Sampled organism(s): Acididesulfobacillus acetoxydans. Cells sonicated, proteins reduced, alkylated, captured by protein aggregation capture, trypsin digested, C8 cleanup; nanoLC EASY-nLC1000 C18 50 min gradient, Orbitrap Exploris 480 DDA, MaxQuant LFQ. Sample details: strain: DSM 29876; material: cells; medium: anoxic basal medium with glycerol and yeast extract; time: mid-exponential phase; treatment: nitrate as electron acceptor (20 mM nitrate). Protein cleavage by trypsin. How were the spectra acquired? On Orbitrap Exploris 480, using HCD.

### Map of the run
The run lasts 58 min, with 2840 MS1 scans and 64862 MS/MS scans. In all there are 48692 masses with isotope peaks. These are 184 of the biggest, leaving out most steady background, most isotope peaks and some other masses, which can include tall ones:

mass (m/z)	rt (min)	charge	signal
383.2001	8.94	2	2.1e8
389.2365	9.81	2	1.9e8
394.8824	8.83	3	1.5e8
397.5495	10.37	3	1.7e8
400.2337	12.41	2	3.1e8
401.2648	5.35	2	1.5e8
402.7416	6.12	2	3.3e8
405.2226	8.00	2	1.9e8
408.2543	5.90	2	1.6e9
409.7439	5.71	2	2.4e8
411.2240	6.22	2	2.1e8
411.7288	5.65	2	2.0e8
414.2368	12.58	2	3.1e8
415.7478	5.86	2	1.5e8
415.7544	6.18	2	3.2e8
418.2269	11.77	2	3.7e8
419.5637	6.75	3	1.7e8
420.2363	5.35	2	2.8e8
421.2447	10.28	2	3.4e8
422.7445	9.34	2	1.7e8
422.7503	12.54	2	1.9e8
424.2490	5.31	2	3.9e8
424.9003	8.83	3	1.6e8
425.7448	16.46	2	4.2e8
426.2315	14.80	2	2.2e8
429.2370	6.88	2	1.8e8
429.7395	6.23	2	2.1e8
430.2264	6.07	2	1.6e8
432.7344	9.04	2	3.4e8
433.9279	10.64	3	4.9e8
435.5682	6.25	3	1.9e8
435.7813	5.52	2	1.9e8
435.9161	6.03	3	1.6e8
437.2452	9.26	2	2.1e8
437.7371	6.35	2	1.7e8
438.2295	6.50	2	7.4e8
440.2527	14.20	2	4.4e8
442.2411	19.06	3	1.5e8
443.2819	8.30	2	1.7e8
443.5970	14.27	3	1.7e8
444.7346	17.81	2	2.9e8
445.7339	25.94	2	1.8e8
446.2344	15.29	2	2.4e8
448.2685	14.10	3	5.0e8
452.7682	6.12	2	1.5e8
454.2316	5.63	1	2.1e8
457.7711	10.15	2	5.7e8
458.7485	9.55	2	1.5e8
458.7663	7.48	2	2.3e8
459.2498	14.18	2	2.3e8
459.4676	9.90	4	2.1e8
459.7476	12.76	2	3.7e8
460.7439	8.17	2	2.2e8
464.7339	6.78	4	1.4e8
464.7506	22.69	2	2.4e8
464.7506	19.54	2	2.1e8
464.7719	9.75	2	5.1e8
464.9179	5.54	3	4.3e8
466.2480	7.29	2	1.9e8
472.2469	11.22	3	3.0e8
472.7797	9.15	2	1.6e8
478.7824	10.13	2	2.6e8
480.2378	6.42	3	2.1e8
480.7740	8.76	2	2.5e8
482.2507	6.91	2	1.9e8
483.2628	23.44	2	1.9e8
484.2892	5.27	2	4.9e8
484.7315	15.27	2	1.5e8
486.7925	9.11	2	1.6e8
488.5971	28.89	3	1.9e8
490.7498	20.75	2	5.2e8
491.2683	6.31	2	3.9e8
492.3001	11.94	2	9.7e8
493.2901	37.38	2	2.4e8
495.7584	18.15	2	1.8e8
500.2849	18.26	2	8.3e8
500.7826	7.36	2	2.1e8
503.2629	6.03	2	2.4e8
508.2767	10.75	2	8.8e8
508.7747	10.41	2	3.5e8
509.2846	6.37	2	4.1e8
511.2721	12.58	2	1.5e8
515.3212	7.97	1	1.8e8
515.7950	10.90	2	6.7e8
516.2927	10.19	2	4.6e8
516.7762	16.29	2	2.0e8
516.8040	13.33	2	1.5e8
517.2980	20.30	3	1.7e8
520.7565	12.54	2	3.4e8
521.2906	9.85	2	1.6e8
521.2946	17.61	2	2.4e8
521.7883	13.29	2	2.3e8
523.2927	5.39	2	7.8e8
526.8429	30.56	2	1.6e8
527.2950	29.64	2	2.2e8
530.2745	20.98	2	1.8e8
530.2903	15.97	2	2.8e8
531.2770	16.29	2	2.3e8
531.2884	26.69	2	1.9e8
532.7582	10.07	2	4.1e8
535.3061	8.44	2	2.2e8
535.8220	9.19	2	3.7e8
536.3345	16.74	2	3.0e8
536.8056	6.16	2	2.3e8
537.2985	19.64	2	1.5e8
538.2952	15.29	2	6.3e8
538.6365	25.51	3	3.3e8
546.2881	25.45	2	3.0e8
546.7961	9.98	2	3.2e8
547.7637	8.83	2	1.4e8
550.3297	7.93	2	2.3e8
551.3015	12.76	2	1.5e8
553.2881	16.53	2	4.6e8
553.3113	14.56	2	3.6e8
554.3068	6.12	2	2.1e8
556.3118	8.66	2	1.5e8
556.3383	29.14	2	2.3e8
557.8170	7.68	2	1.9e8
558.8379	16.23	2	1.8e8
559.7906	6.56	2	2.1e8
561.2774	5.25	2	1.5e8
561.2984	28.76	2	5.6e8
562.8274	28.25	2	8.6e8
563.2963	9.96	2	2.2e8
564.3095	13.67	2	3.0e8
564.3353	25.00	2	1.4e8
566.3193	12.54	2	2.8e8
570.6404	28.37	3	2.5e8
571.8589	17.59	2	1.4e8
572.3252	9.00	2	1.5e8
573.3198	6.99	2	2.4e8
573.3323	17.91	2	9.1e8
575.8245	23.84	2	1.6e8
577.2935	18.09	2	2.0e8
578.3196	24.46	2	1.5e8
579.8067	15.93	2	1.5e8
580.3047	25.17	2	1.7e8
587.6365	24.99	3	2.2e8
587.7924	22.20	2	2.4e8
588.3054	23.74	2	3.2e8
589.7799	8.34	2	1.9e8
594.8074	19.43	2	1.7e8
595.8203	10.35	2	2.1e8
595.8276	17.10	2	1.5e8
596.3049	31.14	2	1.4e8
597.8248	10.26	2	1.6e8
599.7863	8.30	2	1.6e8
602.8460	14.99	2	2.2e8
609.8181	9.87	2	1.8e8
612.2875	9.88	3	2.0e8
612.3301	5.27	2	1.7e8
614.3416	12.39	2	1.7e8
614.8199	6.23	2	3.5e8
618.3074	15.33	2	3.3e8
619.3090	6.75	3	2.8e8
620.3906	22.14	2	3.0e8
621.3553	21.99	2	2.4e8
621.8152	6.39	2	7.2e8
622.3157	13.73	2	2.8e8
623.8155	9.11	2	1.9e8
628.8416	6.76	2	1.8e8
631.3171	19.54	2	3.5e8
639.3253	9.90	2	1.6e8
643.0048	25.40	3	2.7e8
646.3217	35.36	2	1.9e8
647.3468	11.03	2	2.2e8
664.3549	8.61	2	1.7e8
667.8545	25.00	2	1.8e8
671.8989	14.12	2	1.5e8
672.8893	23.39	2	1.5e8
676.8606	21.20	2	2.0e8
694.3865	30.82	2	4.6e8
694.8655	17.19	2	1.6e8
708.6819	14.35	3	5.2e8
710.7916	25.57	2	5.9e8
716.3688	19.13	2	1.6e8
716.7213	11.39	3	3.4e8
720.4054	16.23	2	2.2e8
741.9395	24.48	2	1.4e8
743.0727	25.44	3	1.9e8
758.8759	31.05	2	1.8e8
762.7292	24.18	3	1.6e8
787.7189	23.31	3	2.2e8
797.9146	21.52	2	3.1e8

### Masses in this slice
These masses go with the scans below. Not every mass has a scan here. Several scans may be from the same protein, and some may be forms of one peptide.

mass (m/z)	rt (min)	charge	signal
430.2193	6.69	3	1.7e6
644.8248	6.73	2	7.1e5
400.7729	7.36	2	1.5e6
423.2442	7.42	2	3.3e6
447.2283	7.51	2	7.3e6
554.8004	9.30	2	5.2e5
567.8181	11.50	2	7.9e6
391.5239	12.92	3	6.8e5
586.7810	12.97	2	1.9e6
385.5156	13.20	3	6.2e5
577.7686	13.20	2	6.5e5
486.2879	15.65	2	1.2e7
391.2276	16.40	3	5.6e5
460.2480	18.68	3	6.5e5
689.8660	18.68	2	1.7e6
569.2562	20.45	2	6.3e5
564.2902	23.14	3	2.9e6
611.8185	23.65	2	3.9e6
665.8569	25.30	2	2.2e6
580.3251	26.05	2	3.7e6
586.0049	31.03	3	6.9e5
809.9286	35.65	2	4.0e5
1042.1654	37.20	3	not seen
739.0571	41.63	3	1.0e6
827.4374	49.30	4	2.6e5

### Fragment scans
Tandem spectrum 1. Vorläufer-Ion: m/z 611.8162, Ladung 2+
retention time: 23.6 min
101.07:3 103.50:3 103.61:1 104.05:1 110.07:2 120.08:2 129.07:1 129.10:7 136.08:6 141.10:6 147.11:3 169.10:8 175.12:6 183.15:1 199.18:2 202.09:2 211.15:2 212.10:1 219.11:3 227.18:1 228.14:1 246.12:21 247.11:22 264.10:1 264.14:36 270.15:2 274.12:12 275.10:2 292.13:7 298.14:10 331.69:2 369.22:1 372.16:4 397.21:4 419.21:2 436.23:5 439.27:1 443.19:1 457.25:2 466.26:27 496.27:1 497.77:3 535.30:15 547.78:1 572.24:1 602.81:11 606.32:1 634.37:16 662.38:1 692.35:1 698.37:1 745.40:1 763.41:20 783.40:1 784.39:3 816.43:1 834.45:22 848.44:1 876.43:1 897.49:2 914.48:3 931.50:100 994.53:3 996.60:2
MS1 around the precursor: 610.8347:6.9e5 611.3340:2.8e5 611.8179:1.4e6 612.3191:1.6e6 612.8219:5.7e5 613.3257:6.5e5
Leading candidate: QYPAEVVNFR
Assignment confidence: secure
Matched peaks:
ion	m/z
y8	931.50
a2	264.14
y8^2	466.26
y7	834.45
y6	763.41
y5	634.37
y4	535.30
b2-H2O	274.12
precursor-H2O^2	602.81
int(PAE)	298.14
int(PA)	169.10
b2	292.13
imm(Y)	136.08
int(PA-CO)	141.10
y1	175.12
y3	436.23
int(PAEV)	397.21
b3-NH3	372.16
a1	101.07
y8-NH3	914.48
y8-H2O^2	457.25
y3-NH3	419.21
b2-NH3	275.10
imm(F)	120.08
b4-NH3	443.19
b5-NH3	572.24
y9^2	547.78
y6-H2O	745.40

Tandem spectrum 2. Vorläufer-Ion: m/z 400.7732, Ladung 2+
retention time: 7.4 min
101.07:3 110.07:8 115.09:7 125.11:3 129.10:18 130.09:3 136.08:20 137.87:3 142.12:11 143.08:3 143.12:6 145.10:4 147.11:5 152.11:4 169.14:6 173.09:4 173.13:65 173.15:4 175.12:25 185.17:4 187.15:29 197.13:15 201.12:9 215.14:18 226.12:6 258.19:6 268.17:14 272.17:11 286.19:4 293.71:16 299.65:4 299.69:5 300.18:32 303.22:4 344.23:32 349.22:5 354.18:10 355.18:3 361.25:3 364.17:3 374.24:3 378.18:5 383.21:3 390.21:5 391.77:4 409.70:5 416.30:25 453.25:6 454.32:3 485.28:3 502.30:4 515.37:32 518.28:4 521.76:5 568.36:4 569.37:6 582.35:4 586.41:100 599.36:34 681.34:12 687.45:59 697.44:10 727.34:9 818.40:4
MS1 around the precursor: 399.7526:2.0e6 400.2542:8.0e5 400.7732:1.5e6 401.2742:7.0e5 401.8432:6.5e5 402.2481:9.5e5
Leading candidate: LTAVIKR
Assignment confidence: secure
Matched peaks:
ion	m/z
y5	586.41
y6	687.45
y4	515.37
y6^2	344.23
a2	187.15
y3	416.30
y1	175.12
b2	215.14
y5^2	293.71
b2-H2O	197.13
b3-H2O	268.17
y4^2	258.19
int(TA)	173.09
y2	303.22
y2-NH3	286.19
int(TA-CO)	145.10
precursor-H2O^2	391.77

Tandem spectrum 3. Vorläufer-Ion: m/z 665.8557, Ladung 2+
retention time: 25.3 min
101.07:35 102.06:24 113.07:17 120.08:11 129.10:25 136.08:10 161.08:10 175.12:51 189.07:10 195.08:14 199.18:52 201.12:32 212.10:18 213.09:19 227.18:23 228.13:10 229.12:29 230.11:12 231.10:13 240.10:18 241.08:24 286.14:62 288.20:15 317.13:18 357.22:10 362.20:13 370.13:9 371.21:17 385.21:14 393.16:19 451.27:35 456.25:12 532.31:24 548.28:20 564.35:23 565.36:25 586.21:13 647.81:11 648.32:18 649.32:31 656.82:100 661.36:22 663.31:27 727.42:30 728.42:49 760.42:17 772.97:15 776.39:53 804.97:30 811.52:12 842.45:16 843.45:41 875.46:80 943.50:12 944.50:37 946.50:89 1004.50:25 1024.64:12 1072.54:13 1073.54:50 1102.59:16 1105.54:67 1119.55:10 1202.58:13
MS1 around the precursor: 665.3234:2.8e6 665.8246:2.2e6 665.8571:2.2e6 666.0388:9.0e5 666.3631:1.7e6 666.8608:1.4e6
Leading candidate: DLGVAVLDNSTAR
Assignment confidence: secure
Matched peaks:
ion	m/z
y9	946.50
y8	875.46
b3	286.14
y7	776.39
y1	175.12
a2	201.12
b2	229.12
y6	663.31
y5	548.28
y11	1102.59
b4	385.21
b5	456.25
int(GVA)	228.13
Another precursor seems to contribute: QEETDYLYLR, charge 2, m/z 665.32; its peaks: y2 288.20, y3 451.27, y4 564.35, y5 727.42, y6 842.45, y8 1072.54

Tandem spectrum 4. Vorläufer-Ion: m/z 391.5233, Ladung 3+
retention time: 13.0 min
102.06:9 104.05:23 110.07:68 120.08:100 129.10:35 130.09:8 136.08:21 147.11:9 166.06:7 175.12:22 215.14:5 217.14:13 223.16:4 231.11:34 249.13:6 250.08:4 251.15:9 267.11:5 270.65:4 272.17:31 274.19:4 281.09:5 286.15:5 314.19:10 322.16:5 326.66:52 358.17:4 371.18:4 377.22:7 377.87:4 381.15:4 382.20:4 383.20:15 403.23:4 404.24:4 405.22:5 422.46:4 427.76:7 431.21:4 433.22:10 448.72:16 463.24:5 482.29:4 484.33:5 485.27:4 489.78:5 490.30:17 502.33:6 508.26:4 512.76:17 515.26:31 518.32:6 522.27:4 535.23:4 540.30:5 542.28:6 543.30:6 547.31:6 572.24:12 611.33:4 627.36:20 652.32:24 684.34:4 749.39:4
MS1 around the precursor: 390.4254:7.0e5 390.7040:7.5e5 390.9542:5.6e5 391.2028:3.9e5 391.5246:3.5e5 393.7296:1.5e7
Leading candidate: EFMIHNEPR
Assignment confidence: secure
Matched peaks:
ion	m/z
imm(F)	120.08
imm(H)	110.07
y5^2	326.66
y2	272.17
y4	515.26
y5	652.32
imm(M)	104.05
y1	175.12
y7^2	448.72
y6^2	383.20
a1	102.06
int(IH)	251.15
a2	249.13
y8^2	522.27
int(IH-CO)	223.16
int(HNE)	381.15
int(MIH)	382.20

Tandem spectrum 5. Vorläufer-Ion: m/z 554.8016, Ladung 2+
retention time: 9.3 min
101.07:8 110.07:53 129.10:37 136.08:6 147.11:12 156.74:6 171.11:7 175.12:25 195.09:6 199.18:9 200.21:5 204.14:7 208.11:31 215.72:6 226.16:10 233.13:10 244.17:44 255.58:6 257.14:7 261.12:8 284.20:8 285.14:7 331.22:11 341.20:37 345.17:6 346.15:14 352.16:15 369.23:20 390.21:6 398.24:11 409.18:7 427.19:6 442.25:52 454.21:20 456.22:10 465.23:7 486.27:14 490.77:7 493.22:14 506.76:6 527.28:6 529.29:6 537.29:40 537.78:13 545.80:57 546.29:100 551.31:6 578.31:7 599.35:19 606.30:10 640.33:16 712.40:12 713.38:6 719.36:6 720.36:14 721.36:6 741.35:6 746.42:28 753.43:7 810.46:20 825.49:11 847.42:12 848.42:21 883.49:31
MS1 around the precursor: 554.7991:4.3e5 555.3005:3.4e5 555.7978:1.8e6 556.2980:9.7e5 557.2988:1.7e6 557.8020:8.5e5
Leading candidate: QPHFINQPK
Assignment confidence: secure
Matched peaks:
ion	m/z
precursor-NH3^2	546.29
precursor-H2O^2	545.80
imm(H)	110.07
y7^2	442.25
y2	244.17
y1-H2O	129.10
b2-H2O	208.11
y7	883.49
y6	746.42
b7-NH3	848.42
y5	599.35
y4	486.27
b3-NH3	346.15
b4-NH3	493.22
b7-H2O	847.42
y1	147.11
b5-NH3	606.30
y2-H2O	226.16
a1	101.07
int(HF-CO)	257.14
y8^2	490.77
int(HF)	285.14
b6-H2O	719.36
b3-H2O	345.17

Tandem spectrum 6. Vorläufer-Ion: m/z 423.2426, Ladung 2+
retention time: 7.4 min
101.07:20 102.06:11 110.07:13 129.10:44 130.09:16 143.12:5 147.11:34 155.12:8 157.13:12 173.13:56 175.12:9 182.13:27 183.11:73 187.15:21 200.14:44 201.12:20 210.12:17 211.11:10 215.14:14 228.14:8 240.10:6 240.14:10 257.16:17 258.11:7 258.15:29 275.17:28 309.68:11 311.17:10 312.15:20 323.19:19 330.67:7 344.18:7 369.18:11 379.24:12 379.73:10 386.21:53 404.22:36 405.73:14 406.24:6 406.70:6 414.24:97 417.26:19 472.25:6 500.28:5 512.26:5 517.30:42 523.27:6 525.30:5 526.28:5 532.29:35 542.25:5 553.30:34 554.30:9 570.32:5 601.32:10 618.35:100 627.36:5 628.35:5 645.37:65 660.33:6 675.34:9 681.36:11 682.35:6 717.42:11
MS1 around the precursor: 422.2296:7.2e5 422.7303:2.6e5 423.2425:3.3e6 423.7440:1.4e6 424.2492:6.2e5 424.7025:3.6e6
Leading candidate: QVTLEQK
Assignment confidence: secure
Matched peaks:
ion	m/z
y5	618.35
precursor-H2O^2	414.24
int(VT-H2O)	183.11
int(VT-CO)	173.13
y3-H2O	386.21
a2	200.14
y1-H2O	129.10
y4	517.30
y3	404.22
y1	147.11
b5-H2O	553.30
y2-NH3	258.15
y2	275.17
int(TL-CO)	187.15
a1	101.07
int(VT)	201.12
b3-NH3	312.15
b2-H2O	210.12
y2-H2O	257.16
y1-NH3	130.09
int(TL)	215.14
y6	717.42
b6-H2O	681.36
imm(E)	102.06
y5^2	309.68
b3-H2O	311.17
b2-NH3	211.11
b2	228.14
int(TLE)	344.18
int(EQ)	258.11
int(EQ-H2O)	240.10
y4-NH3	500.28

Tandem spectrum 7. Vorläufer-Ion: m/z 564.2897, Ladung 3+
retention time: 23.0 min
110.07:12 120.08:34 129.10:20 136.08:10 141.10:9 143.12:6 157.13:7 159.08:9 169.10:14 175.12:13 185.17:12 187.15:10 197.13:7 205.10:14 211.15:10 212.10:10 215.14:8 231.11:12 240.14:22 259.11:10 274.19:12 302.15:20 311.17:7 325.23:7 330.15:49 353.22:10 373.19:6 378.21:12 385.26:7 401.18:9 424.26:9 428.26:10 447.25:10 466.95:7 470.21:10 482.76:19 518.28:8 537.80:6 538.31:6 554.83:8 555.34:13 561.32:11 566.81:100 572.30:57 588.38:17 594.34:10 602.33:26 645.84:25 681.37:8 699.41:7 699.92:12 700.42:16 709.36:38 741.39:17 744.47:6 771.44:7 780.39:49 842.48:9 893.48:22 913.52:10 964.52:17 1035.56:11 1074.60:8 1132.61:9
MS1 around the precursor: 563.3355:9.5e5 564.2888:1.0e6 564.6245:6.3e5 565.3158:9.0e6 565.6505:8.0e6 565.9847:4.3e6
Leading candidate: none found

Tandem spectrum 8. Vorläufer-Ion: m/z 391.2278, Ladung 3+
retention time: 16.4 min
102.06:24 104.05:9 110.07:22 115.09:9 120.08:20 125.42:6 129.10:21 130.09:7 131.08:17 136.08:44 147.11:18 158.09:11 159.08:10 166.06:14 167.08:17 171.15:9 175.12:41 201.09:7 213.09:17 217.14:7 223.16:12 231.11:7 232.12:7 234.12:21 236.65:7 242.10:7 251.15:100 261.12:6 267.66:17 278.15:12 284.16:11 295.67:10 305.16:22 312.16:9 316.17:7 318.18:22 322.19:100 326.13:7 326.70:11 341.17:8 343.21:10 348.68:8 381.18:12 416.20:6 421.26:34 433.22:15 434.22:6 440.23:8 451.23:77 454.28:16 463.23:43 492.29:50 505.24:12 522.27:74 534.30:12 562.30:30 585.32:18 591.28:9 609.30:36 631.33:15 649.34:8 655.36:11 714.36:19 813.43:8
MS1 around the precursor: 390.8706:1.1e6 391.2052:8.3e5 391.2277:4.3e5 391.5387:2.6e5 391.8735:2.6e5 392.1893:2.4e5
Leading candidate: KKPYYAVFR
Assignment confidence: secure
Matched peaks:
ion	m/z
y2	322.19
y4	492.29
imm(Y)	136.08
y1	175.12
y3	421.26
y2-NH3	305.16
int(AVF)	318.18
b2^2	129.10
imm(F)	120.08
y5	655.36
y1-NH3	158.09
Another precursor seems to contribute: LHPDVSAEFR, charge 3, m/z 390.87; its peaks: b2 251.15, y3 451.23, b4 463.23, y4 522.27, b5 562.30, y5 609.30

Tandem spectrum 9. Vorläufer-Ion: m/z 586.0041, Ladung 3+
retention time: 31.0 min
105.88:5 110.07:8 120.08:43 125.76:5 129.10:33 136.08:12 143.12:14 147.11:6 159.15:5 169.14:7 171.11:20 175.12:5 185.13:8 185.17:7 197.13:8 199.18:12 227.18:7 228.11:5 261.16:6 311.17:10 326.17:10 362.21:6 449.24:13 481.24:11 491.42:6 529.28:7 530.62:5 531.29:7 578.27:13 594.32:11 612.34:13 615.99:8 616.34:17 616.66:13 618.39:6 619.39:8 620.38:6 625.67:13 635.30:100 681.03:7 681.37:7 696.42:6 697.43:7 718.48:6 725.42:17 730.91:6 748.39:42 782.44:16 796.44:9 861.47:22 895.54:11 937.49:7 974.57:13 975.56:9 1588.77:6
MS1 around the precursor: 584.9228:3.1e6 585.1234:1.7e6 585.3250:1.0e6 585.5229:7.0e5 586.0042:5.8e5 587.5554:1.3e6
Leading candidate: VAPVNSTILLLGESGTGK
Assignment confidence: secure
Matched peaks:
ion	m/z
y7	635.30
y8	748.39
y1-H2O	129.10
y9	861.47
b2	171.11
b8	782.44
a2	143.12
y5	449.24
y6	578.27
y10	974.57
int(PVNSTI)	612.34
b9	895.54
int(PVN)	311.17
y4	362.21
y1	147.11

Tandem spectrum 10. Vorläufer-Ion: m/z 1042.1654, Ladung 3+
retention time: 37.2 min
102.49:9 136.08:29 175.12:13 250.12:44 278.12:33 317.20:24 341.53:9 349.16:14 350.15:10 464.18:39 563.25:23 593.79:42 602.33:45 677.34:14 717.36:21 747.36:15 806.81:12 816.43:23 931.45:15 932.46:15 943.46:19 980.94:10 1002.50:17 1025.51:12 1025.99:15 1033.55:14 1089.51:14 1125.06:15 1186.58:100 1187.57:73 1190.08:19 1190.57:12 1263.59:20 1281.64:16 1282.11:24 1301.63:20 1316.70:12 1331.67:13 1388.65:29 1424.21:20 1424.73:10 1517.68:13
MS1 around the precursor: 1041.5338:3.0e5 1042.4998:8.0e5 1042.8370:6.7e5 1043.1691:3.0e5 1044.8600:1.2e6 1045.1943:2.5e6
Leading candidate: NYADVLAEAQKLGYAESDPSADVDGLDAAR
Assignment confidence: secure
Matched peaks:
ion	m/z
y12	1186.58
y6	602.33
a2	250.12
y12^2	593.79
b4	464.18
b2	278.12
imm(Y)	136.08
y14	1388.65
y3	317.20
b25-NH3^2	1282.11
y8	816.43
b5	563.25
y7	717.36
y28^2	1424.21
y13	1301.63
y10	1002.50
y25^2	1281.64
y9 iso1	932.46
y22^2	1125.06
y9	931.45
b7	747.36
y11	1089.51
b3	349.16
y1	175.12
y15	1517.68
b12	1316.70
y20^2	1025.51

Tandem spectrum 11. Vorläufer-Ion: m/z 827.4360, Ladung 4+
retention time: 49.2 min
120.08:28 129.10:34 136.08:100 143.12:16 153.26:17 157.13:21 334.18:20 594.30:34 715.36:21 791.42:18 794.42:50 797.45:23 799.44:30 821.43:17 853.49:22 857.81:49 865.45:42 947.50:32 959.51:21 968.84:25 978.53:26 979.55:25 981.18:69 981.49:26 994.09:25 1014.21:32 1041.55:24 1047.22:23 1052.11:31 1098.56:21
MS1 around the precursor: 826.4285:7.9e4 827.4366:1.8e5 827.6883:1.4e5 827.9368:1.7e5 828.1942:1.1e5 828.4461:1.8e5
Leading candidate: LGYAESDPSADVDGLDAARKLAILASLAFNSR
Assignment confidence: uncertain
Matched peaks:
ion	m/z
imm(Y)	136.08
y7	794.42
y25^3	857.81
y8	865.45
y5	594.30
imm(F)	120.08
y9	978.53
y19^2	994.09
b3	334.18
a2	143.12

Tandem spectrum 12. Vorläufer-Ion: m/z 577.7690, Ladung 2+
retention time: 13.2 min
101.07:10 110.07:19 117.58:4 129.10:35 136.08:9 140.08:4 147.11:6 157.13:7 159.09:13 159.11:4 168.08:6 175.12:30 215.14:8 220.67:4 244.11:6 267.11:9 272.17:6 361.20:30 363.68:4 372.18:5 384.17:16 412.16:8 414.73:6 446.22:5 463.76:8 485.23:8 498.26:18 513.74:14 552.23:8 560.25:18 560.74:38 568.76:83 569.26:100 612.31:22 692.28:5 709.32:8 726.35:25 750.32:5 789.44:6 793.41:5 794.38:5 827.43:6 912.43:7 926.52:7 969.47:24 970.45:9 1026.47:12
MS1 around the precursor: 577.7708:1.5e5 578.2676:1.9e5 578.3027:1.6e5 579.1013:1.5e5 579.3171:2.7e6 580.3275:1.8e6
Leading candidate: QGGWNNHWR
Assignment confidence: secure
Matched peaks:
ion	m/z
precursor-NH3^2	569.26
precursor-H2O^2	568.76
y1	175.12
y2	361.20
y5	726.35
y7	969.47
y4	612.31
imm(H)	110.07
y3	498.26
y8^2	513.74
imm(W)	159.09
y8	1026.47
a1	101.07
b4-NH3	412.16
y5-NH3	709.32
y7^2	485.23
y6	912.43
b2-H2O	168.08
int(GW)	244.11
y5^2	363.68

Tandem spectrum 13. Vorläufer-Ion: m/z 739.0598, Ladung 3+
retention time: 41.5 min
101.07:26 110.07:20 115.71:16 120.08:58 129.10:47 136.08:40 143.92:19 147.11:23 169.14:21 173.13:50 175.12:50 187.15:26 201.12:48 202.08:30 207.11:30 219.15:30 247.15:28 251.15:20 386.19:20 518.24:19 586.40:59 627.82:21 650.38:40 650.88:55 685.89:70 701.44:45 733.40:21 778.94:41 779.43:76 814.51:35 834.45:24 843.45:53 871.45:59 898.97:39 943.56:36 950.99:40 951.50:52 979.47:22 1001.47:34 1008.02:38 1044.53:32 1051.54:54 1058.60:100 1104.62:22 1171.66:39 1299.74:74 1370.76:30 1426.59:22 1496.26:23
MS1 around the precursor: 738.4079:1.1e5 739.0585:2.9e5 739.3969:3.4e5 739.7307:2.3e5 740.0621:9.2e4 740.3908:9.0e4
Leading candidate: ISNSQEWAGAIDEIDGLIKR
Assignment confidence: probable
Matched peaks:
ion	m/z
y9	1058.60
y12	1299.74
y13^2	685.89
y5	586.40
y12^2 iso1	650.88
y19^2	1051.54
y15^2	843.45
y1	175.12
a2	173.13
b2	201.12
y6	701.44
y14^2	778.94
y12^2	650.38
y17^2	950.99
y16-NH3^2	898.97
y10	1171.66
y18^2	1008.02
y8	943.56
y7	814.51
y13	1370.76
int(SN)	202.08
imm(Q)	101.07
y15-H2O^2	834.45

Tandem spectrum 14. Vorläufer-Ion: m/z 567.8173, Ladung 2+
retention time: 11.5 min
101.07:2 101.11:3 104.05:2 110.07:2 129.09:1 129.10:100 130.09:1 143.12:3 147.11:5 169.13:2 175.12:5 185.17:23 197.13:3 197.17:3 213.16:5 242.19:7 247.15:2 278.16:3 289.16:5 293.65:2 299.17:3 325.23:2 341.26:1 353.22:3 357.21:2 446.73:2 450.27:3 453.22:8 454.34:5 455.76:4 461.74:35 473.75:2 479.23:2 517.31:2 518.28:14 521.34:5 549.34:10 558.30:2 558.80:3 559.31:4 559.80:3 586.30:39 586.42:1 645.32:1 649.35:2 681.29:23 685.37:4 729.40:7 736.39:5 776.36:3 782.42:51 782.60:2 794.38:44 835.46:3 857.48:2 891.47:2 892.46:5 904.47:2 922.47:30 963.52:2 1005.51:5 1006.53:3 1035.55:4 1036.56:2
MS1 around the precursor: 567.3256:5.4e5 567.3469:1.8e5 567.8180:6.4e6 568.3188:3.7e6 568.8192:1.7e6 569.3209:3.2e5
Leading candidate: VLKLDSSNMK
Assignment confidence: secure
Matched peaks:
ion	m/z
y1-H2O	129.10
y7	794.38
y8^2	461.74
y8	922.47
a2	185.17
y6	681.29
y9^2	518.28
y8-NH3^2	453.22
int(LK)	242.19
b2	213.16
b4	454.34
y1	147.11
y9	1035.55
precursor-H2O^2	558.80
y7-H2O	776.36
y2	278.16
imm(K)	101.11
imm(M)	104.05
y8-H2O	904.47
b8	857.48
y4	479.23
int(KLD)	357.21
y1-NH3	130.09
b3	341.26

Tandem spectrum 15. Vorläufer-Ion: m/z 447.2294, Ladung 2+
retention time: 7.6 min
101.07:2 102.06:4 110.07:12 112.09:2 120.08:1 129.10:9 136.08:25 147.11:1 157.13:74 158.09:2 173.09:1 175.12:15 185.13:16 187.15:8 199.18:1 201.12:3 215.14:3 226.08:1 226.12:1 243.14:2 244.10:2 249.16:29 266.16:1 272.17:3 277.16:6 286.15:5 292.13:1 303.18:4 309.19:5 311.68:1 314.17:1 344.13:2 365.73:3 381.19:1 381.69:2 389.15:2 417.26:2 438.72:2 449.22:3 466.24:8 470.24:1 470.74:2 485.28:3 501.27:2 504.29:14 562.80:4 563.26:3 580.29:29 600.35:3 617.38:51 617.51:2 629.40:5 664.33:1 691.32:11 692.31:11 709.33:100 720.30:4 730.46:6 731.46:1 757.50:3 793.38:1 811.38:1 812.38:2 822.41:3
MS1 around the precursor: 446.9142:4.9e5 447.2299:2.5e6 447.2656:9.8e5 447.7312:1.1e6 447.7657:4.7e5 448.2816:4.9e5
Leading candidate: AIENYQR
Assignment confidence: secure
Matched peaks:
ion	m/z
y5	709.33
a2	157.13
y4	580.29
imm(Y)	136.08
b2	185.13
y1	175.12
y5-H2O	691.32
y3	466.24
y2-NH3	286.15
y2	303.18
imm(E)	102.06
y6	822.41
y4-NH3	563.26
int(IE-CO)	215.14
y3-NH3	449.22
int(IE)	243.14
int(EN)	244.10
imm(Q)	101.07
imm(R-NH3)	112.09
y1-NH3	158.09
precursor-NH3^2	438.72
int(YQ)	292.13
b3	314.17
int(EN-H2O)	226.08
Another precursor seems to contribute: YILSNKR, charge 2, m/z 447.27; its peaks: b2 277.16, y3 417.26, y4 504.29, y5 617.38, y6 730.46

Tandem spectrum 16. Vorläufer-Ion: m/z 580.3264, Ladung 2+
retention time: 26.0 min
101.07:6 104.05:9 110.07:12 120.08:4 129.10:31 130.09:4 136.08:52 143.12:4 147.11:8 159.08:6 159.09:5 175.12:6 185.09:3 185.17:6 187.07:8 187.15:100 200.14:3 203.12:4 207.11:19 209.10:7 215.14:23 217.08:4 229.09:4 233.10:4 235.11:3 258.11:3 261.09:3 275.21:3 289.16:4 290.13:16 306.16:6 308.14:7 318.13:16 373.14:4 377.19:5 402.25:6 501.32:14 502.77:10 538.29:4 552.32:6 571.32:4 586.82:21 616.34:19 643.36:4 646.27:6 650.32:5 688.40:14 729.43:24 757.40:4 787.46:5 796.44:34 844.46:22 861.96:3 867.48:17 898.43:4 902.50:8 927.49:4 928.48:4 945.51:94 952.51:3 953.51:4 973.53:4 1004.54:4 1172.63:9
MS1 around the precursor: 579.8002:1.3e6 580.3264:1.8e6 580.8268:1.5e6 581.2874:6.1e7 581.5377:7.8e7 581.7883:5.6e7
Leading candidate: TITDLDVLNR
Assignment confidence: secure
Matched peaks:
ion	m/z
a2	187.15
y8	945.51
y6	729.43
b2	215.14
y7	844.46
y5	616.34
y4	501.32
y1	175.12
y3	402.25
int(TD)	217.08
y8-NH3	928.48
precursor-H2O^2	571.32
y2	289.16
y8-H2O	927.49
Another precursor seems to contribute: MWVNDYNNLPAHAPFGGYKK, charge 4, m/z 581.29; its peaks: y1 147.11, y2 275.21, b2 318.13, y5 552.32, b5 646.27, y7 796.44, y8 867.48, y9 1004.54, y11 1172.63

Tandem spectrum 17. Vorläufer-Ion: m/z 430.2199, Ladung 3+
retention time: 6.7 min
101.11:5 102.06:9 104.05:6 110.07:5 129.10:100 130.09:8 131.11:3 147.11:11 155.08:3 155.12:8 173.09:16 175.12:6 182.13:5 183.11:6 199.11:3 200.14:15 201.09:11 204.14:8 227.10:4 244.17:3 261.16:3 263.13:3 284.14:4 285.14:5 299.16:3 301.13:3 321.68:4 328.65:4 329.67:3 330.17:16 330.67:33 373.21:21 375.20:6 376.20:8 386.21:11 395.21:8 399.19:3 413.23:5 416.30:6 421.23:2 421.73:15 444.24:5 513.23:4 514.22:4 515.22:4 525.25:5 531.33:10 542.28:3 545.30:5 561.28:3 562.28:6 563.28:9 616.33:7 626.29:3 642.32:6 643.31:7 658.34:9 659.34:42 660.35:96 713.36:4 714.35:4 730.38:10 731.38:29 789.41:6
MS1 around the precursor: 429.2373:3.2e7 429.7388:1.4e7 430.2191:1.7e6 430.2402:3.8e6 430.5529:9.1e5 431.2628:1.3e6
Leading candidate: KFHEMATAPEK
Assignment confidence: probable
Matched peaks:
ion	m/z
y1-H2O	129.10
y3	373.21
y1	147.11
imm(E)	102.06
y1-NH3	130.09
y6	616.33
imm(M)	104.05
b3	413.23
y4	444.24
y5	545.30
imm(H)	110.07
a1	101.11
b4-NH3	525.25
b5-NH3^2	328.65
b4-NH3^2	263.13
b4	542.28

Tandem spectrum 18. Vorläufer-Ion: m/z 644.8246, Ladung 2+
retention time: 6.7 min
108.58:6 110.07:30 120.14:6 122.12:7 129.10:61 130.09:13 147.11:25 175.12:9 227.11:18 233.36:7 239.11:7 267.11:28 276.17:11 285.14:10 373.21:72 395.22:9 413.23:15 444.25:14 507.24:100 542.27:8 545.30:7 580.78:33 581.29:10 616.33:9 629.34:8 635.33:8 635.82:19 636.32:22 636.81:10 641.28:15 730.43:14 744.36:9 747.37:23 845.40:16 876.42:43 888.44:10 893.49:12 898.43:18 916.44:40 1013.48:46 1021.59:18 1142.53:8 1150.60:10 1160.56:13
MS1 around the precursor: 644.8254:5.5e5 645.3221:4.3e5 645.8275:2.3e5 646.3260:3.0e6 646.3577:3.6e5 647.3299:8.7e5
The same neutral mass as scan 17, at another charge and at about the same time. The peaks in common include scan 17's b3, b4, y1, y3, y4, y5 and y6.
Leading candidate: KFHEMATAPEK
Assignment confidence: secure
Matched peaks:
ion	m/z
b9^2	507.24
y3	373.21
y1-H2O	129.10
b9	1013.48
y8	876.42
b8	916.44
y10^2	580.78
imm(H)	110.07
int(HE)	267.11
y1	147.11
y7	747.37
precursor-NH3^2	636.32
precursor-H2O^2	635.82
b8-H2O	898.43
int(PE)	227.11
b7	845.40
b3	413.23
y4	444.25
y1-NH3	130.09
y10	1160.56
b2	276.17
int(FH)	285.14
b6	744.36
b3-H2O	395.22
y6	616.33
b10	1142.53
b4	542.27
int(HE-CO)	239.11
y5	545.30

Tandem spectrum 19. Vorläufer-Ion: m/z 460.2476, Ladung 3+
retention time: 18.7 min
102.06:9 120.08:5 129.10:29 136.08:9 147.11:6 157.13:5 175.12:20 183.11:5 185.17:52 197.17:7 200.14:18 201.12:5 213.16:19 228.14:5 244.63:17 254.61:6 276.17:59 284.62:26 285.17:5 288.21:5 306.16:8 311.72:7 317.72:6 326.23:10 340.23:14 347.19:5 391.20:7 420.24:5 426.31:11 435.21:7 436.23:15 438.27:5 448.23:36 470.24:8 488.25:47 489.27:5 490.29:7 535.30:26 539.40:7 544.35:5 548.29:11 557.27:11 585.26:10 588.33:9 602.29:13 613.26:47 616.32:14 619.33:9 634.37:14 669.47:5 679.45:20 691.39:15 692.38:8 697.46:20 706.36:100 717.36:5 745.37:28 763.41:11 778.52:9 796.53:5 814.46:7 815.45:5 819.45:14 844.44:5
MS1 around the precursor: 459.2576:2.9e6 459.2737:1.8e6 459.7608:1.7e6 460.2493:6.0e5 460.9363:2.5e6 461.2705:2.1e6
Compared with scan 1, this peptide measures about 156.10 Da heavier. Recurring here: that scan's y1, y3, y4, y5 and y6. Moved by the same mass: that scan's b2 to 448.23 (b3 here).
Leading candidate: RQYPAEVVNFR
Assignment confidence: secure
Matched peaks:
ion	m/z
b3	448.23
b6	745.37
y4	535.30
y1	175.12
y3	436.23
y5	634.37
b5	616.32
y6	763.41
imm(Y)	136.08
a5	588.33
imm(E)	102.06
b2	285.17
a3	420.24
b7	844.44
imm(F)	120.08
Another precursor seems to contribute: VLSAIEMR, charge 2, m/z 459.76; its peaks: b2 213.16, y2 306.16, y3 435.21, y4 548.29, y5 619.33, y6 706.36, y7 819.45

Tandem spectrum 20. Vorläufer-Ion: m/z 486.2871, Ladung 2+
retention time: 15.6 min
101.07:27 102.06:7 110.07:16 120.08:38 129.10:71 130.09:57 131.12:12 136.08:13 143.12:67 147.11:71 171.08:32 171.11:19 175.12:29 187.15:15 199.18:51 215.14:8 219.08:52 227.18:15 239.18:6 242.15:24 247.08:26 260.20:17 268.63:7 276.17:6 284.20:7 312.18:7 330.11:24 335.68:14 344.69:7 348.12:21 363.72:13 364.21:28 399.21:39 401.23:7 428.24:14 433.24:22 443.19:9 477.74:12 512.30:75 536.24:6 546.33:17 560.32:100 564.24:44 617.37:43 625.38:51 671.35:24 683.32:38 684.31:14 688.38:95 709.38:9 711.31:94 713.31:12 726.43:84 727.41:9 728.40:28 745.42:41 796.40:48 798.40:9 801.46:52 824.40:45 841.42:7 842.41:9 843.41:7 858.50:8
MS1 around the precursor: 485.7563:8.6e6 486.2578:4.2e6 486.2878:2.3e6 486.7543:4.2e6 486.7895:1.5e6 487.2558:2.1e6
Leading candidate: GIIQGNLTR
Assignment confidence: secure
Matched peaks:
ion	m/z
y5	560.32
y6	688.38
a2	143.12
y7	801.46
y1	175.12
imm(Q)	101.07
y6-NH3	671.35
b2	171.11
y6-H2O^2	335.68
y6^2	344.69
b3	284.20
y7^2	401.23
y2	276.17

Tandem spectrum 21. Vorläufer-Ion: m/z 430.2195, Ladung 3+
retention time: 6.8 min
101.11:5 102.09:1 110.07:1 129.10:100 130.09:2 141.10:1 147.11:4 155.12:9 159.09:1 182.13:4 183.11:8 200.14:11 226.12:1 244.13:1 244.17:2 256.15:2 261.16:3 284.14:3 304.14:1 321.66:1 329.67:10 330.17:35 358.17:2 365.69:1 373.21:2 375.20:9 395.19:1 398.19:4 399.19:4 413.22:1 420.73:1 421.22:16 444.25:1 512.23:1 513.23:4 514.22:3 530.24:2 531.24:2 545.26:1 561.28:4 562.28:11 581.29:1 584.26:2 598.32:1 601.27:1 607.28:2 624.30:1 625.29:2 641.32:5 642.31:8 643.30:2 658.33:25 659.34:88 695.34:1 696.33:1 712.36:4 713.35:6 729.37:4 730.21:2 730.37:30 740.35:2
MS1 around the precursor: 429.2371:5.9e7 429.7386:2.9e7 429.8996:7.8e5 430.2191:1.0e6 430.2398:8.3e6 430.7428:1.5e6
Same precursor as scan 17 and at about the same time. The peaks in common include scan 17's b3, y1, y3 and y4.
Leading candidate: KFHEMATAPEK
Assignment confidence: probable
Matched peaks:
ion	m/z
y1-H2O	129.10
a1	101.11
y1	147.11
y7-H2O	729.37
y1-NH3	130.09
y3	373.21
imm(H)	110.07
y4	444.25
y6-H2O	598.32
b3	413.22

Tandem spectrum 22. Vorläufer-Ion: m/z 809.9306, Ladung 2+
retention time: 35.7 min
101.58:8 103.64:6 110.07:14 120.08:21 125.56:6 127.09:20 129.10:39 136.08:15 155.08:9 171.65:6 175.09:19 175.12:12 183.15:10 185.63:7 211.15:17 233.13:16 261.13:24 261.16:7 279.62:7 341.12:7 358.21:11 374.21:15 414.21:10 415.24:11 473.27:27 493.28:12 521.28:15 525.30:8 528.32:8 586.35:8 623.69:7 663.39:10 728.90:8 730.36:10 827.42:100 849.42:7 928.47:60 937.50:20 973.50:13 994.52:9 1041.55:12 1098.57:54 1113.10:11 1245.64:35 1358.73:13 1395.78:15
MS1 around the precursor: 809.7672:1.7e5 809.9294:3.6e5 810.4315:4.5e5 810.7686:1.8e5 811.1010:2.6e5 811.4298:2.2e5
Leading candidate: YPLFGITPPSGQWR
Assignment confidence: secure
Matched peaks:
ion	m/z
y7	827.42
y8	928.47
y10	1098.57
y11	1245.64
b2	261.13
imm(F)	120.08
int(PL)	211.15
a2	233.13
b4	521.28
b3	374.21
imm(Y)	136.08
y12	1358.73
y9	1041.55
y1	175.12
a4	493.28
int(PLF)	358.21
int(PLFG)	415.24
y7^2	414.21
int(PL-CO)	183.15
y6	730.36
int(PLFGI)	528.32
int(LF)	261.16

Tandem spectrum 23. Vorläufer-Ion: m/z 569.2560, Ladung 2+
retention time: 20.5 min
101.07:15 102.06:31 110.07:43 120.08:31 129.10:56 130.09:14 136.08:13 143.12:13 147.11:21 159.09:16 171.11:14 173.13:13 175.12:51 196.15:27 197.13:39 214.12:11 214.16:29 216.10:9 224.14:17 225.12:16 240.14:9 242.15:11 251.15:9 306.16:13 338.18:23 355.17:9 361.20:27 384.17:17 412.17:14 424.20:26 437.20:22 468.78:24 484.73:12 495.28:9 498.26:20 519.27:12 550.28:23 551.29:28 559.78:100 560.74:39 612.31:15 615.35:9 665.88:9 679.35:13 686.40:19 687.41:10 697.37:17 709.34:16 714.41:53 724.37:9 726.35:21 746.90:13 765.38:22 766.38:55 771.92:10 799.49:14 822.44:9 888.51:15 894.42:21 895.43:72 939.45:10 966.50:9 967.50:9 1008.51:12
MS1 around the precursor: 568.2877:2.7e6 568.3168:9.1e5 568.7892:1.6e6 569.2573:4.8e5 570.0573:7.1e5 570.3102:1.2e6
Against scan 12, the neutral mass is about 17.03 Da lighter. Shared peaks include scan 12's y1, y2, y3, y4 and y5.
Leading candidate: [Gln->pyro-Glu]-QGGWNNHWR
Assignment confidence: secure
Matched peaks:
ion	m/z
y1	175.12
imm(H)	110.07
precursor-NH3^2	560.74
y2	361.20
y5	726.35
y3	498.26
a4	384.17
imm(W)	159.09
imm(Q)	101.07
y4	612.31
b4	412.17

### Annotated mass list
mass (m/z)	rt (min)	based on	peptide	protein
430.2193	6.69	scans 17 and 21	KFHEMATAPEK	Nif-specific regulatory protein (A0A8S0VYX0)
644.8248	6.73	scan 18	KFHEMATAPEK	Nif-specific regulatory protein (A0A8S0VYX0)
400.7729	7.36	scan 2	LTAVIKR	D21 class N6 adenine-specific DNA methyltransferase signature (A0A8S0XW80)
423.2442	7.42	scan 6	QVTLEQK	Nif-specific regulatory protein (A0A8S0VYX0)
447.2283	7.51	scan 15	AIENYQR	D21 class N6 adenine-specific DNA methyltransferase signature (A0A8S0XW80)
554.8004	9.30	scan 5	QPHFINQPK	MCRA family (A0A8S0W4C8)
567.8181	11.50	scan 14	VLKLDSSNMK	D21 class N6 adenine-specific DNA methyltransferase signature (A0A8S0XW80)
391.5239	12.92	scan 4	EFMIHNEPR	ATP-grasp 4 super protein (A0A8S0X6B1)
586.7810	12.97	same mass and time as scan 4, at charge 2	EFMIHNEPR	ATP-grasp 4 super protein (A0A8S0X6B1)
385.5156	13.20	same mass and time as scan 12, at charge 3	QGGWNNHWR	D21 class N6 adenine-specific DNA methyltransferase signature (A0A8S0XW80)
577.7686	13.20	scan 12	QGGWNNHWR	D21 class N6 adenine-specific DNA methyltransferase signature (A0A8S0XW80)
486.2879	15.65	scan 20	GIIQGNLTR	ATP-grasp 4 super protein (A0A8S0X6B1)
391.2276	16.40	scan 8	KKPYYAVFR	D21 class N6 adenine-specific DNA methyltransferase signature (A0A8S0XW80)
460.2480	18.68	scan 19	RQYPAEVVNFR	ATP-grasp 4 super protein (A0A8S0X6B1)
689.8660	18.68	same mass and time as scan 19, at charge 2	RQYPAEVVNFR	ATP-grasp 4 super protein (A0A8S0X6B1)
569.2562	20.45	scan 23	[Gln->pyro-Glu]-QGGWNNHWR	D21 class N6 adenine-specific DNA methyltransferase signature (A0A8S0XW80)
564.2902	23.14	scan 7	no label	-
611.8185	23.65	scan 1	QYPAEVVNFR	ATP-grasp 4 super protein (A0A8S0X6B1)
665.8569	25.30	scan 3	DLGVAVLDNSTAR	ATP-grasp 4 super protein (A0A8S0X6B1)
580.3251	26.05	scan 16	TITDLDVLNR	PD-(D/E)XK nuclease family transposase (A0A8S0X265)
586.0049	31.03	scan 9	VAPVNSTILLLGESGTGK	Nif-specific regulatory protein (A0A8S0VYX0)
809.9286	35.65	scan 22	YPLFGITPPSGQWR	D21 class N6 adenine-specific DNA methyltransferase signature (A0A8S0XW80)
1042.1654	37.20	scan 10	NYADVLAEAQKLGYAESDPSADVDGLDAAR	Homoserine dehydrogenase (A0A8S0WYT0)
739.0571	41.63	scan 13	ISNSQEWAGAIDEIDGLIKR	ATP-grasp 4 super protein (A0A8S0X6B1)
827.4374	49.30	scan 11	LGYAESDPSADVDGLDAARKLAILASLAFNSR (uncertain)	Homoserine dehydrogenase (A0A8S0WYT0), if the peptide is right

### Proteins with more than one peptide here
- Scans 1, 3, 4, 13, 19 and 20: 6 peptides of ATP-grasp 4 super protein (DEACI_2861, A0A8S0X6B1). These scans cover residues 19-31, 140-159, 162-172, 223-231 and 383-391 of its 395 residues.
- Scans 2, 8, 12, 14, 15, 22 and 23: 6 peptides of D21 class N6 adenine-specific DNA methyltransferase signature (DEACI_1510, A0A8S0XW80). These scans cover residues 279-287, 296-309, 318-324, 405-411, 502-511 and 594-602 of its 631 residues.
- Scans 6, 9, 17, 18 and 21: 3 peptides of Nif-specific regulatory protein (DEACI_1610, A0A8S0VYX0). These scans cover residues 78-84, 170-187 and 397-407 of its 471 residues.